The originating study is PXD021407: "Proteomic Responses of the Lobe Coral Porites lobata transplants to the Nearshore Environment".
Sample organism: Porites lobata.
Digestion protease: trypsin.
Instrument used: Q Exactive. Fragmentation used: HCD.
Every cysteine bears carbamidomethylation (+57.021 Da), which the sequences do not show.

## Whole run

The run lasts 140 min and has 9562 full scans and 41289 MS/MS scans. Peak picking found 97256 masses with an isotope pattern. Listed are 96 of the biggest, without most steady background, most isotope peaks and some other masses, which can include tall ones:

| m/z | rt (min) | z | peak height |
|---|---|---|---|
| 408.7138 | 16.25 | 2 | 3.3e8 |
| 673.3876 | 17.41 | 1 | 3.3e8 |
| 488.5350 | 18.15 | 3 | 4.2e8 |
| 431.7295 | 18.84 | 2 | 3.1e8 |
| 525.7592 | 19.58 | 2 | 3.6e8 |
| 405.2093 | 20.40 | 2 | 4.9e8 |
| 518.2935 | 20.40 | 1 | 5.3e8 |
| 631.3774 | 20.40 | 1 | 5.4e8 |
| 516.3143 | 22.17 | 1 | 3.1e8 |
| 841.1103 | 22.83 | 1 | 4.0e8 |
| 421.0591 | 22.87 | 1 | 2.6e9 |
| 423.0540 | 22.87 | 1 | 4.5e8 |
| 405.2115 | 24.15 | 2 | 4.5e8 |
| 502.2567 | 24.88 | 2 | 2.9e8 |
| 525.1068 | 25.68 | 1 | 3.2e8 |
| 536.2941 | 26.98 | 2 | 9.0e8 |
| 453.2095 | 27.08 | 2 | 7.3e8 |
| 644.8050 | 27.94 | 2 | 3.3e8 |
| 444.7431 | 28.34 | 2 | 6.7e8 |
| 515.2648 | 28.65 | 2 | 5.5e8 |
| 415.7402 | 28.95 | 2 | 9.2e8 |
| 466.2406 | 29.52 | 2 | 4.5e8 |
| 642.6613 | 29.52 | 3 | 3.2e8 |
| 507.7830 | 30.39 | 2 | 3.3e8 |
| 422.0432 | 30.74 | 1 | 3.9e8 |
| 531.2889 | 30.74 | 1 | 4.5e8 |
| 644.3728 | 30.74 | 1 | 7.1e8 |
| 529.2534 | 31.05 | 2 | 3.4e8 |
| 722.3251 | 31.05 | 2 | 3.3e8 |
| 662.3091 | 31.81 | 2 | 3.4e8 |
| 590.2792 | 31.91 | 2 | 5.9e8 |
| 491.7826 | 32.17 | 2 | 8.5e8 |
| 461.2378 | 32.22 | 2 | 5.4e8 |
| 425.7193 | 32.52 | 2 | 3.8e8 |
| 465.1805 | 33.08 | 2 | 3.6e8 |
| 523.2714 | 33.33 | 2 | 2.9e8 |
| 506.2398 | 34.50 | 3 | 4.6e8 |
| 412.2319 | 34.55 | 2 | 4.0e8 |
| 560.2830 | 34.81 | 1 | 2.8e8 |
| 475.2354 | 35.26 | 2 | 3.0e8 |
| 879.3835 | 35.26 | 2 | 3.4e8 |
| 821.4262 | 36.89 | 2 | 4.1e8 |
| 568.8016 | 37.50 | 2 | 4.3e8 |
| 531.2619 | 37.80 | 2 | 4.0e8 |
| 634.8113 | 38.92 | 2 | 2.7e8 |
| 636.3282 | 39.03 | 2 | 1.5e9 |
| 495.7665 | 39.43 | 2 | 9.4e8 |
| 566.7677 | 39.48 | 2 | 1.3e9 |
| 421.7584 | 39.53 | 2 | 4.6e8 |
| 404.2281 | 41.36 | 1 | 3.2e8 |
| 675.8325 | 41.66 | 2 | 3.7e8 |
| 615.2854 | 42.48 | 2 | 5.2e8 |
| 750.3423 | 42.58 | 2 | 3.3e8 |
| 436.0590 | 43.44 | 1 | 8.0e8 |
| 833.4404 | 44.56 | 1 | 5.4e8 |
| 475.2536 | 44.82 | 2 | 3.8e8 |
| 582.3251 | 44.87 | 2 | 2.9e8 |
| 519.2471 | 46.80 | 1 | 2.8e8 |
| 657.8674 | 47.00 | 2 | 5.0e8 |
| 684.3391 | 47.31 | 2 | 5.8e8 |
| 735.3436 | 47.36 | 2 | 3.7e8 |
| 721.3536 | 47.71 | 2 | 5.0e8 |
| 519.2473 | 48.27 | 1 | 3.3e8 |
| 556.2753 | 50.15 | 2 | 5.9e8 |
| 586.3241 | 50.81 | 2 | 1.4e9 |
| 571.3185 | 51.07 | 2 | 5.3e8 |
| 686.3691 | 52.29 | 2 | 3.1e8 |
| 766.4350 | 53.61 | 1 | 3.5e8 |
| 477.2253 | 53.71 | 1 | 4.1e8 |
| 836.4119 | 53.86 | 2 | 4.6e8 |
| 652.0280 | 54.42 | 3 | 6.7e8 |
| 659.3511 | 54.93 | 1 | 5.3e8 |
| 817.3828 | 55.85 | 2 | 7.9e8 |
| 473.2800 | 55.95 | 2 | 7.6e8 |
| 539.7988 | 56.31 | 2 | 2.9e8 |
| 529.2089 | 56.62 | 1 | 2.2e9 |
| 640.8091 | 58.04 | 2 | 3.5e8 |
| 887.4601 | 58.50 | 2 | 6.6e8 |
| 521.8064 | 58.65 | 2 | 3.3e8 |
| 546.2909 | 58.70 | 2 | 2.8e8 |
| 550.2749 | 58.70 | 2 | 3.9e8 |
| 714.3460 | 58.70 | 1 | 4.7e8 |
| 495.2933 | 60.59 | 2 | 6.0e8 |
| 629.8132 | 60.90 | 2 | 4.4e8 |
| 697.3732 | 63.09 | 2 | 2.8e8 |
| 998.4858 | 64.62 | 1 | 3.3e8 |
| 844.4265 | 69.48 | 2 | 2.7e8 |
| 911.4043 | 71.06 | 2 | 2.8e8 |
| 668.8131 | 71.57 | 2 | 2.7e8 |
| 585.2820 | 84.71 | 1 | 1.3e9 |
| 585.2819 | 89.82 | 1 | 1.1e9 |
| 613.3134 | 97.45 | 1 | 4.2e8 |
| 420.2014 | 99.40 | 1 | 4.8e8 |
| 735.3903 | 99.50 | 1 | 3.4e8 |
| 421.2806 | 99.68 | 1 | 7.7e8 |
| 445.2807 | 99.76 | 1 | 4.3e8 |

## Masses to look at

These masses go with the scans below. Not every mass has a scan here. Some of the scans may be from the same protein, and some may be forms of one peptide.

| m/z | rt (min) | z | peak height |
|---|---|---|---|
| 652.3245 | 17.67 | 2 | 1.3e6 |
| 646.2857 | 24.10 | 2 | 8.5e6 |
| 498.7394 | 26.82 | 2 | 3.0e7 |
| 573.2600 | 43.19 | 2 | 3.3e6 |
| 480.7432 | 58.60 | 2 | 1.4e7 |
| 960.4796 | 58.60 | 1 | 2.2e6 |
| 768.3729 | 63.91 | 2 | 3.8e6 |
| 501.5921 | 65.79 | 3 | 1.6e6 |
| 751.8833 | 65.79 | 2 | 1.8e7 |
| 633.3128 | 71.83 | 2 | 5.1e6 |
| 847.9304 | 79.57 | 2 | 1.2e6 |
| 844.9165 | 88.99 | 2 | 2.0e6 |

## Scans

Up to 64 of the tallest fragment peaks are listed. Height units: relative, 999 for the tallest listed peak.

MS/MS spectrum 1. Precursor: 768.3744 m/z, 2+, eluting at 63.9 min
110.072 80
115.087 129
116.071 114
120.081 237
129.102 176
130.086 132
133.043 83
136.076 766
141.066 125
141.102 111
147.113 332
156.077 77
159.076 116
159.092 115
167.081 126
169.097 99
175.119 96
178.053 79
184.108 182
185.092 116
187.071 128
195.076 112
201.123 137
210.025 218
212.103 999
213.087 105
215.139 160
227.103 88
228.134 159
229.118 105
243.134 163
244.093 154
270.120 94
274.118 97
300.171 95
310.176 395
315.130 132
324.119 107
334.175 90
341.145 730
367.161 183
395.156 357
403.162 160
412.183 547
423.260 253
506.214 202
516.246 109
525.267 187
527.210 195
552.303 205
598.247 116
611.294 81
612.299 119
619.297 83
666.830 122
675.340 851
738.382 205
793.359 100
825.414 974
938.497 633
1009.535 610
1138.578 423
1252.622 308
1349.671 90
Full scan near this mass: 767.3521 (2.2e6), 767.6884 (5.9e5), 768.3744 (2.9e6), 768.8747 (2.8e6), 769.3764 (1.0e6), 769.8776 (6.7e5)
Interpreted peaks: 147.113 = y1, 310.176 = y2, 423.260 = y3, 552.303 = y4, 738.382 = y5, 825.414 = y6, 938.497 = y7, 1009.535 = y8, 1138.578 = y9, 1252.622 = y10, 1349.671 = y11, 675.340 = y11++, 187.071 = b2, 527.210 = b5, 598.247 = b6, 129.102 = y1-H2O, 130.086 = y1-NH3, 666.830 = y11-NH3++, 159.076 = a2, 184.108 = internal PN-CO, 185.092 = internal DP-CO, 201.123 = internal IS, 212.103 = internal PN, 213.087 = internal DP, 215.139 = internal EL-CO, 243.134 = internal EL, 244.093 = internal NE, 274.118 = internal SW, 315.130 = internal NEA, 341.145 = internal PNE, 403.162 = internal SWE, 412.183 = internal PNEA, 516.246 = internal ISWE, 525.267 = internal PNEAI, 612.299 = internal PNEAIS, 136.076 = immonium Y, 159.092 = immonium W
Top hit: ADPNEAISWELYK 99%
Protein: EF-hand domain-containing protein (PLOB_00003382, A0ABN8Q7S8)

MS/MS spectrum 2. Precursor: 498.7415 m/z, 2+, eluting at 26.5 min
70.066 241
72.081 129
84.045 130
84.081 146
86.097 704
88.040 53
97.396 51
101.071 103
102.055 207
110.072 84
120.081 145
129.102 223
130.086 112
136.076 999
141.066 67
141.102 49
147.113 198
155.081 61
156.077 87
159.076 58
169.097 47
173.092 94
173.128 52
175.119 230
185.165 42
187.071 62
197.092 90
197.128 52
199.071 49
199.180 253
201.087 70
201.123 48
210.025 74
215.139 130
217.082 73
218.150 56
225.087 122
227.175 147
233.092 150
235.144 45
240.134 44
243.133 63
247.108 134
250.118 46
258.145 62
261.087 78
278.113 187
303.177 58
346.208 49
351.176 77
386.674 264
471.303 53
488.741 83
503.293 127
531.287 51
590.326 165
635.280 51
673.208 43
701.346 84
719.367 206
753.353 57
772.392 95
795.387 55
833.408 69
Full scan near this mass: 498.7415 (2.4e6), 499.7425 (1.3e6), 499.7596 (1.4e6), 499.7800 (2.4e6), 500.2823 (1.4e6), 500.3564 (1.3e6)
Interpreted peaks: 175.119 = y1, 303.177 = y2, 503.293 = y4, 590.326 = y5, 719.367 = y6, 833.408 = y7, 278.113 = b2, 261.087 = b2-NH3, 250.118 = a2, 84.045 = immonium E-H2O, 86.097 = immonium L/I, 101.071 = immonium Q, 102.055 = immonium E, 136.076 = immonium Y
Top hit: YNESSLQR 99%
Protein: Uncharacterized protein (PLOB_00049880, A0ABN8PZ89)

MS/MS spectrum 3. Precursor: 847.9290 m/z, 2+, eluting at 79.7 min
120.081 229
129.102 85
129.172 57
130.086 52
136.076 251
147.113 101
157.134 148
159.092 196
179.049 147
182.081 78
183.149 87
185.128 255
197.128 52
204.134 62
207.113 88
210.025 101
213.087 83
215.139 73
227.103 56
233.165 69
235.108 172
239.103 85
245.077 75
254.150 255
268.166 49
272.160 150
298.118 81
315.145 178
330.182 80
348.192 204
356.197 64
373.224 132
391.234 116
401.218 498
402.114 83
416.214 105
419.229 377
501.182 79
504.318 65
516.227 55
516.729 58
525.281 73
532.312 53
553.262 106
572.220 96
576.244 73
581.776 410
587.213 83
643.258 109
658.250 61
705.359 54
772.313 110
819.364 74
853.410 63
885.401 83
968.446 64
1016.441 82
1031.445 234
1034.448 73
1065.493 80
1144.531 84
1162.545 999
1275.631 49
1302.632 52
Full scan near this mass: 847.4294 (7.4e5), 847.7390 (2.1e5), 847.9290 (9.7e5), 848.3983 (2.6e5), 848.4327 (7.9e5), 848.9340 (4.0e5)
Interpreted peaks: 147.113 = y1, 391.234 = y3, 853.410 = y7, 968.446 = y8, 1065.493 = y9, 1162.545 = y10, 581.776 = y10++, 1275.631 = y11, 185.128 = b2, 272.160 = b3, 419.229 = b4, 532.312 = b5, 129.102 = y1-H2O, 130.086 = y1-NH3, 373.224 = y3-H2O, 1144.531 = y10-H2O, 254.150 = b3-H2O, 401.218 = b4-H2O, 157.134 = a2, 504.318 = a5, 207.113 = internal SF-CO, 213.087 = internal PD, 235.108 = internal SF, 330.182 = internal ISF-H2O, 348.192 = internal ISF, 120.081 = immonium F
Top hit: AISFIPPDGEFELMK as its M+1 isotope 99%
Protein: MHD domain-containing protein (PLOB_00026840, A0ABN8NUB8)

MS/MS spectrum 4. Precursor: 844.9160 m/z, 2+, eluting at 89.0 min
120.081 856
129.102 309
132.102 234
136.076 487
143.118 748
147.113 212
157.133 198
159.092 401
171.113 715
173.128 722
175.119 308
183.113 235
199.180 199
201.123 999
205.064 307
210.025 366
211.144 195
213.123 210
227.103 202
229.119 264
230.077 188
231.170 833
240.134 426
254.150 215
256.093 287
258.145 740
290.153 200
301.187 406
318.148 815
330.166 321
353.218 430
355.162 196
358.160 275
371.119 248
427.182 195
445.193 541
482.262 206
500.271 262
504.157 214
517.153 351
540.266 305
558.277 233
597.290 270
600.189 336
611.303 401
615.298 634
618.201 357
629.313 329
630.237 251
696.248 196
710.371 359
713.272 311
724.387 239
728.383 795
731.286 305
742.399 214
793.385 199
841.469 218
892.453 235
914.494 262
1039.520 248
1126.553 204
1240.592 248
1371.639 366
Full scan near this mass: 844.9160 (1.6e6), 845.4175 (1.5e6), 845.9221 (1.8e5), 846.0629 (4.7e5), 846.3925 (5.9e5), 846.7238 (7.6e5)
Interpreted peaks: 132.102 = y1, 231.170 = y2, 171.113 = b2, 258.145 = b3, 500.271 = b5, 615.298 = b6, 728.383 = b7, 841.469 = b8, 240.134 = b3-H2O, 353.218 = b4-H2O, 482.262 = b5-H2O, 597.290 = b6-H2O, 710.371 = b7-H2O, 143.118 = a2, 330.166 = internal SLE, 358.160 = internal LED, 445.193 = internal SLED
Top hit: AVSLEDILNDDGDTVL 99%
Protein: Uncharacterized protein (PLOB_00049880, A0ABN8PZ89)

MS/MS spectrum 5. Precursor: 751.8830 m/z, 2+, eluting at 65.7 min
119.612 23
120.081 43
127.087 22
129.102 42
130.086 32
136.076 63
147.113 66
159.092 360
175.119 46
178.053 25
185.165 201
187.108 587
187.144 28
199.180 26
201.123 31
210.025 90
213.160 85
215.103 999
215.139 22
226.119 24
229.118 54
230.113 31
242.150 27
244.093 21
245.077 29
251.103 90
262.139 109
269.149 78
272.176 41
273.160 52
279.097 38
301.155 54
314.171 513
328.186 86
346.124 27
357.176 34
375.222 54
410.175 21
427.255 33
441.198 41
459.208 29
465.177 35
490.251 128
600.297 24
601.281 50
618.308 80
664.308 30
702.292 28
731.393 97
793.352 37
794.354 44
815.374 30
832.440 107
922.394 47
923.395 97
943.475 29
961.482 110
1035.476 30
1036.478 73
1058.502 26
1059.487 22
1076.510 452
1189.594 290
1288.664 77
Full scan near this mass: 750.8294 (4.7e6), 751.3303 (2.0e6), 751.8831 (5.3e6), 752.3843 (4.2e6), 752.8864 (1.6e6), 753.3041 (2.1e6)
Interpreted peaks: 147.113 = y1, 262.139 = y2, 375.222 = y3, 490.251 = y4, 618.308 = y5, 731.393 = y6, 832.440 = y7, 961.482 = y8, 1076.510 = y9, 1189.594 = y10, 1288.664 = y11, 215.103 = b2, 314.171 = b3, 427.255 = b4, 129.102 = y1-H2O, 130.086 = y1-NH3, 600.297 = y5-H2O, 601.281 = y5-NH3, 943.475 = y8-H2O, 1058.502 = y9-H2O, 1059.487 = y9-NH3, 187.108 = a2, 185.165 = internal VI-CO, 187.144 = internal TL-CO, 201.123 = internal ID-CO, 213.160 = internal VI, 215.139 = internal TL, 229.118 = internal ID, 242.150 = internal LQ, 244.093 = internal QD, 245.077 = internal DE, 328.186 = internal VID, 346.124 = internal DET, 357.176 = internal LQD, 459.208 = internal IDET
Top hit: DVVIDETLQDIDK 99%
Protein: EF-hand domain-containing protein (PLOB_00003382, A0ABN8Q7S8)
Further peaks fit a co-eluting peptide: DYWLEECESLR (2+), giving 175.119 = y1, 279.097 = b2, 465.177 = b3, 664.308 = y5, 793.352 = y6, 922.394 = y7, 1035.476 = y8

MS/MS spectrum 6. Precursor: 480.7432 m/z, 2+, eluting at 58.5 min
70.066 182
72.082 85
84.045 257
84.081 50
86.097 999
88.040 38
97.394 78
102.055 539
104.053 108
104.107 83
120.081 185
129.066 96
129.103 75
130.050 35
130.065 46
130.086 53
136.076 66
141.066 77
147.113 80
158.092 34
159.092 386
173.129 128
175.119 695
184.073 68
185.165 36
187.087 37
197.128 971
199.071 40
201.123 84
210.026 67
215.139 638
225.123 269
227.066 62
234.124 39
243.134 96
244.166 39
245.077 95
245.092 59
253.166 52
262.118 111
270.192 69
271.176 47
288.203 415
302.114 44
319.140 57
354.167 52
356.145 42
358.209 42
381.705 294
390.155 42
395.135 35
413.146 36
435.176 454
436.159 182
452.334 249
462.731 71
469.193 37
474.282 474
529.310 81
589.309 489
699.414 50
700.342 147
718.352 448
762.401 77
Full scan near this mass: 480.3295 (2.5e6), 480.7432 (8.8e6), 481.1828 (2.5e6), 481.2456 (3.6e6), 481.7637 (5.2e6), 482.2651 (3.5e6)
Interpreted peaks: 175.119 = y1, 288.203 = y2, 474.282 = y3, 589.309 = y4, 718.352 = y5, 243.134 = b2, 158.092 = y1-NH3, 270.192 = y2-H2O, 271.176 = y2-NH3, 700.342 = y5-H2O, 225.123 = b2-H2O, 354.167 = b3-H2O, 469.193 = b4-H2O, 102.055 = a1, 215.139 = a2, 227.066 = internal ED-H2O, 245.077 = internal ED, 302.114 = internal DW, 84.045 = immonium E-H2O, 86.097 = immonium L/I, 88.040 = immonium D, 159.092 = immonium W
Top hit: ELEDWIR 98%
Protein: EF-hand domain-containing protein (PLOB_00003382, A0ABN8Q7S8)

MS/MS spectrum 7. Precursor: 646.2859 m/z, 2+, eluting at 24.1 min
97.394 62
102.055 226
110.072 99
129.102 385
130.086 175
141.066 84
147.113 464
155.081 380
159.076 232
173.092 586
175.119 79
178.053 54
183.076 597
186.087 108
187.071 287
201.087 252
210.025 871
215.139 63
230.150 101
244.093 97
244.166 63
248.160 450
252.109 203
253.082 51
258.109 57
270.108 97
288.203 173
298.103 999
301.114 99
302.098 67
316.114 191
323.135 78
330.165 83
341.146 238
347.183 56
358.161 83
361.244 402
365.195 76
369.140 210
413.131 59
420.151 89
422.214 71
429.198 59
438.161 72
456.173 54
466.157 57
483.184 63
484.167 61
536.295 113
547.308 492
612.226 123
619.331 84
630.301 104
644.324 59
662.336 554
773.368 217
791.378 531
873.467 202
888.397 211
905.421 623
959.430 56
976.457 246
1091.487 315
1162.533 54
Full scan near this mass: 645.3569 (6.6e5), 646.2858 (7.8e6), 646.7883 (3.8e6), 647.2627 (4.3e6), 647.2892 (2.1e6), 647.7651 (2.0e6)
Interpreted peaks: 147.113 = y1, 248.160 = y2, 361.244 = y3, 547.308 = y5, 662.336 = y6, 791.378 = y7, 905.421 = y8, 976.457 = y9, 1091.487 = y10, 201.087 = b2, 316.114 = b3, 129.102 = y1-H2O, 130.086 = y1-NH3, 230.150 = y2-H2O, 644.324 = y6-H2O, 773.368 = y7-H2O, 888.397 = y8-NH3, 959.430 = y9-NH3, 183.076 = b2-H2O, 298.103 = b3-H2O, 369.140 = b4-H2O, 483.184 = b5-H2O, 484.167 = b5-NH3, 612.226 = b6-H2O, 102.055 = a1, 173.092 = a2, 159.076 = internal AD-CO, 186.087 = internal AN, 187.071 = internal AD, 215.139 = internal LT, 244.093 = internal NE, 258.109 = internal ADA, 301.114 = internal DAN, 302.098 = internal EDG
Top hit: EADANEDGELTK 99%
Protein: EF-hand domain-containing protein (PLOB_00003382, A0ABN8Q7S8)

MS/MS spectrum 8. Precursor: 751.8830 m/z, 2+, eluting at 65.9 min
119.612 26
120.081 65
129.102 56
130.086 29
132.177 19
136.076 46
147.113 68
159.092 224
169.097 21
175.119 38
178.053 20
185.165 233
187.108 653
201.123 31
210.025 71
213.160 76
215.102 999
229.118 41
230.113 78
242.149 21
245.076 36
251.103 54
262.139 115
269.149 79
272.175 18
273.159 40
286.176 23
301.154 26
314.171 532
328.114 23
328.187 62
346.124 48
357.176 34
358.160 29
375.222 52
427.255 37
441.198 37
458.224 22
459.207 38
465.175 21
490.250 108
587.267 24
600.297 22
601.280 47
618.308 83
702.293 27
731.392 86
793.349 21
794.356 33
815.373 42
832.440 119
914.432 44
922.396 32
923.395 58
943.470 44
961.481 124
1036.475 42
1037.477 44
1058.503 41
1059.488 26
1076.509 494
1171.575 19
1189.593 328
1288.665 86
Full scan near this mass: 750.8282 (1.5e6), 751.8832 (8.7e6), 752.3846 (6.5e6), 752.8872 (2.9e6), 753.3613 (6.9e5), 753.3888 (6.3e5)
Same precursor as scan 5 and at about the same time. Shared peaks include scan 5's y4, y5, y6, y7, y8, y9, y10 and y11.
Interpreted peaks: 147.113 = y1, 262.139 = y2, 375.222 = y3, 490.250 = y4, 618.308 = y5, 731.392 = y6, 832.440 = y7, 961.481 = y8, 1076.509 = y9, 1189.593 = y10, 1288.665 = y11, 215.102 = b2, 314.171 = b3, 427.255 = b4, 129.102 = y1-H2O, 130.086 = y1-NH3, 600.297 = y5-H2O, 601.280 = y5-NH3, 943.470 = y8-H2O, 1058.503 = y9-H2O, 1059.488 = y9-NH3, 1171.575 = y10-H2O, 187.108 = a2, 286.176 = a3, 185.165 = internal VI-CO, 201.123 = internal ID-CO, 213.160 = internal VI, 229.118 = internal ID, 242.149 = internal LQ, 245.076 = internal DE, 328.114 = internal DET-H2O, 328.187 = internal VID, 346.124 = internal DET, 357.176 = internal LQD, 358.160 = internal IDE, 458.224 = internal TLQD, 459.207 = internal IDET
Top hit: DVVIDETLQDIDK 99%
Protein: EF-hand domain-containing protein (PLOB_00003382, A0ABN8Q7S8)

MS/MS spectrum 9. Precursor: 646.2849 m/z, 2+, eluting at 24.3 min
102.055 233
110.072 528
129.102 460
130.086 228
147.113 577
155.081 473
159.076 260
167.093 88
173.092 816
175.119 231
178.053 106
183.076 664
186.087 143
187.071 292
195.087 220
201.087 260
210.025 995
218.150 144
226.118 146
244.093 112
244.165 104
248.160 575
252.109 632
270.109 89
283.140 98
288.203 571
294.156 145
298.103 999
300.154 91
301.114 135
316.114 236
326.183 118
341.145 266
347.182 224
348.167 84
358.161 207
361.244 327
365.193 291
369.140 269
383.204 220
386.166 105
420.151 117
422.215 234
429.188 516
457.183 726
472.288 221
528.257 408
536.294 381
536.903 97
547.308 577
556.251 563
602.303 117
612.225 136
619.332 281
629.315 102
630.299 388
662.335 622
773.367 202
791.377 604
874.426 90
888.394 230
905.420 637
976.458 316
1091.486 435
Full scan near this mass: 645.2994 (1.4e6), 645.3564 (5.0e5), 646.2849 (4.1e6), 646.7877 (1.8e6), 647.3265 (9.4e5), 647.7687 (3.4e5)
The same precursor as scan 7 and at about the same time. The peaks in common include scan 7's y2, y3, y5, y6, y7, y8, y9 and y10.
Interpreted peaks: 147.113 = y1, 248.160 = y2, 361.244 = y3, 547.308 = y5, 662.335 = y6, 791.377 = y7, 905.420 = y8, 976.458 = y9, 1091.486 = y10, 201.087 = b2, 316.114 = b3, 129.102 = y1-H2O, 130.086 = y1-NH3, 773.367 = y7-H2O, 888.394 = y8-NH3, 183.076 = b2-H2O, 298.103 = b3-H2O, 369.140 = b4-H2O, 612.225 = b6-H2O, 102.055 = a1, 173.092 = a2, 159.076 = internal AD-CO, 186.087 = internal AN, 187.071 = internal AD, 244.093 = internal NE, 300.154 = internal GEL, 301.114 = internal DAN
Top hit: EADANEDGELTK 99%
Protein: EF-hand domain-containing protein (PLOB_00003382, A0ABN8Q7S8)

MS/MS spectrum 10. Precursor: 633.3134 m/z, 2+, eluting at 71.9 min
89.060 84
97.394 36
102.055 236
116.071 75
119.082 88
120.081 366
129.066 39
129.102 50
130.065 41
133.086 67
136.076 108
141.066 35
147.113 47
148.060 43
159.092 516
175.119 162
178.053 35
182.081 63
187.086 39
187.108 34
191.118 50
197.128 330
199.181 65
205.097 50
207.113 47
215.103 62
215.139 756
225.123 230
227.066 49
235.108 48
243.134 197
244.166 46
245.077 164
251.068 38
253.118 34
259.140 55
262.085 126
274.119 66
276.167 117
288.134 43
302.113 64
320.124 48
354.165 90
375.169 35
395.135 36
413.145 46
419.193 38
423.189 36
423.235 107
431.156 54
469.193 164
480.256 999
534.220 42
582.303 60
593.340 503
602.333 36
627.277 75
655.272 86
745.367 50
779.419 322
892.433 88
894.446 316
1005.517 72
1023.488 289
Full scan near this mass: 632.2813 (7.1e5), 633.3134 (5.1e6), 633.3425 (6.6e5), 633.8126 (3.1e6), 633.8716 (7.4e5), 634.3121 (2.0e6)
Interpreted peaks: 175.119 = y1, 276.167 = y2, 423.235 = y3, 480.256 = y4, 593.340 = y5, 779.419 = y6, 894.446 = y7, 1023.488 = y8, 243.134 = b2, 259.140 = y2-NH3, 225.123 = b2-H2O, 354.165 = b3-H2O, 469.193 = b4-H2O, 655.272 = b5-H2O, 102.055 = a1, 215.139 = a2, 205.097 = internal GF, 227.066 = internal ED-H2O, 245.077 = internal ED, 274.119 = internal DW-CO, 302.113 = internal DW, 413.145 = internal EDW-H2O, 431.156 = internal EDW, 120.081 = immonium F, 159.092 = immonium W
Top hit: ELEDWIGFTR 99%
Protein: EF-hand domain-containing protein (PLOB_00003382, A0ABN8Q7S8)

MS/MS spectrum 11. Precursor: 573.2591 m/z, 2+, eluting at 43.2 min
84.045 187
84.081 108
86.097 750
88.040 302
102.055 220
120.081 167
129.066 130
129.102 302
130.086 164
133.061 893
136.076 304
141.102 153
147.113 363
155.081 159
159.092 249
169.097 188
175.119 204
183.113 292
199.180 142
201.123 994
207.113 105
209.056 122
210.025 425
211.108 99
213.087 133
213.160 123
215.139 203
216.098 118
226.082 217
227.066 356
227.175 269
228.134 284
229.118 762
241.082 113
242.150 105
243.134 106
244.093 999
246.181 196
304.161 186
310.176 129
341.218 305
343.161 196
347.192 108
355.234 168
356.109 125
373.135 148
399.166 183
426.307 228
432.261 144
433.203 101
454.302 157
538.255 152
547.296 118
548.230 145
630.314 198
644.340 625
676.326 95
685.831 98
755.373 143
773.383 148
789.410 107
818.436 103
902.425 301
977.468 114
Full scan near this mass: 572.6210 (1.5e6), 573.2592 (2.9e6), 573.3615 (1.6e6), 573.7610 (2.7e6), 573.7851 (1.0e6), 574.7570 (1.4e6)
Interpreted peaks: 147.113 = y1, 246.181 = y2, 432.261 = y3, 644.340 = y5, 773.383 = y6, 902.425 = y7, 244.093 = b2, 373.135 = b3, 129.102 = y1-H2O, 130.086 = y1-NH3, 755.373 = y6-H2O, 226.082 = b2-H2O, 227.066 = b2-NH3, 356.109 = b3-NH3, 88.040 = a1, 216.098 = a2, 399.166 = internal PDW, 84.045 = immonium E-H2O, 84.081 = immonium K-NH3, 102.055 = immonium E, 159.092 = immonium W
Top hit: DQEEPDWVK 99%
Protein: EF-hand domain-containing protein (PLOB_00003382, A0ABN8Q7S8)
Further peaks fit a co-eluting peptide: EVVELANGDLKDEER (3+), giving 175.119 = y1, 229.118 = b2, 304.161 = y2, 433.203 = y3, 548.230 = y4, 676.326 = y5, 789.410 = y6

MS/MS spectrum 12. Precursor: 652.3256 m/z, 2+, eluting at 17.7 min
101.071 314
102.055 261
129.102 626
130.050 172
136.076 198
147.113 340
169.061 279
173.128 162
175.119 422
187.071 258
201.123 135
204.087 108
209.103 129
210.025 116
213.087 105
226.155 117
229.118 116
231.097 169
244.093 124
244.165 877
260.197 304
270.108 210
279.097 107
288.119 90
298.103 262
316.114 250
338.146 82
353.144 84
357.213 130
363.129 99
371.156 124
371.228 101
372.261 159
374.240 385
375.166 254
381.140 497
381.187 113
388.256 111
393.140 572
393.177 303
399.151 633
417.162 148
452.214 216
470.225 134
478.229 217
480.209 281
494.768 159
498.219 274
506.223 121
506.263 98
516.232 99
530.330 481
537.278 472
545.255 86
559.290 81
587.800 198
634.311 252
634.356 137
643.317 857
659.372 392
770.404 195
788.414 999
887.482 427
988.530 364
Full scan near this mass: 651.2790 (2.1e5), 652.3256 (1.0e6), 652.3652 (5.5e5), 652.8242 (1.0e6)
Interpreted peaks: 147.113 = y1, 244.165 = y2, 372.261 = y3, 530.330 = y5, 659.372 = y6, 788.414 = y7, 887.482 = y8, 988.530 = y9, 494.768 = y9++, 559.290 = y10++, 587.800 = y11++, 187.071 = b2, 316.114 = b3, 417.162 = b4, 516.232 = b5, 129.102 = y1-H2O, 226.155 = y2-H2O, 770.404 = y7-H2O, 169.061 = b2-H2O, 298.103 = b3-H2O, 399.151 = b4-H2O, 498.219 = b5-H2O, 102.055 = a1, 288.119 = a3, 643.317 = precursor-H2O++, 173.128 = internal TV-CO, 201.123 = internal TV, 213.087 = internal ET-H2O, 229.118 = internal VE, 231.097 = internal ET
Top hit: EGETVEEGTKPK 99%
Protein: Uncharacterized protein (PLOB_00049880, A0ABN8PZ89)

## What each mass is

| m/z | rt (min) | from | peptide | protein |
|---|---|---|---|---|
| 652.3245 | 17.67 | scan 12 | EGETVEEGTKPK | Uncharacterized protein (A0ABN8PZ89) |
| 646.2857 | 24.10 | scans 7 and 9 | EADANEDGELTK | EF-hand domain-containing protein (A0ABN8Q7S8) |
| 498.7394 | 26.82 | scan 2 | YNESSLQR | Uncharacterized protein (A0ABN8PZ89) |
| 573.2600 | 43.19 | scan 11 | DQEEPDWVK | EF-hand domain-containing protein (A0ABN8Q7S8) |
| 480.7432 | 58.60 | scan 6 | ELEDWIR | EF-hand domain-containing protein (A0ABN8Q7S8) |
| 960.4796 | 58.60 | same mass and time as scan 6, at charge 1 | ELEDWIR | EF-hand domain-containing protein (A0ABN8Q7S8) |
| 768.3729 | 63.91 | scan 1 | ADPNEAISWELYK | EF-hand domain-containing protein (A0ABN8Q7S8) |
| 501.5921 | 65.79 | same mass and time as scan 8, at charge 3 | DVVIDETLQDIDK | EF-hand domain-containing protein (A0ABN8Q7S8) |
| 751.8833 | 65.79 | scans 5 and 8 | DVVIDETLQDIDK | EF-hand domain-containing protein (A0ABN8Q7S8) |
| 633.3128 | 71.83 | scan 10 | ELEDWIGFTR | EF-hand domain-containing protein (A0ABN8Q7S8) |
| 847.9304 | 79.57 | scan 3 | AISFIPPDGEFELMK as its M+1 isotope | MHD domain-containing protein (A0ABN8NUB8) |
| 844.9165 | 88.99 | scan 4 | AVSLEDILNDDGDTVL | Uncharacterized protein (A0ABN8PZ89) |

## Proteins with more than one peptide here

- Scans 1, 5, 6, 7, 8, 9, 10 and 11: 6 peptides of EF-hand domain-containing protein (PLOB_00003382, A0ABN8Q7S8). These scans cover residues 100-106, 144-156, 212-224, 248-256, 301-312 and 409-418 of its 658 residues.
- Scans 2, 4 and 12: 3 peptides of Uncharacterized protein (PLOB_00049880, A0ABN8PZ89). These scans cover residues 342-349, 1504-1515 and 1700-1715 of its 1715 residues.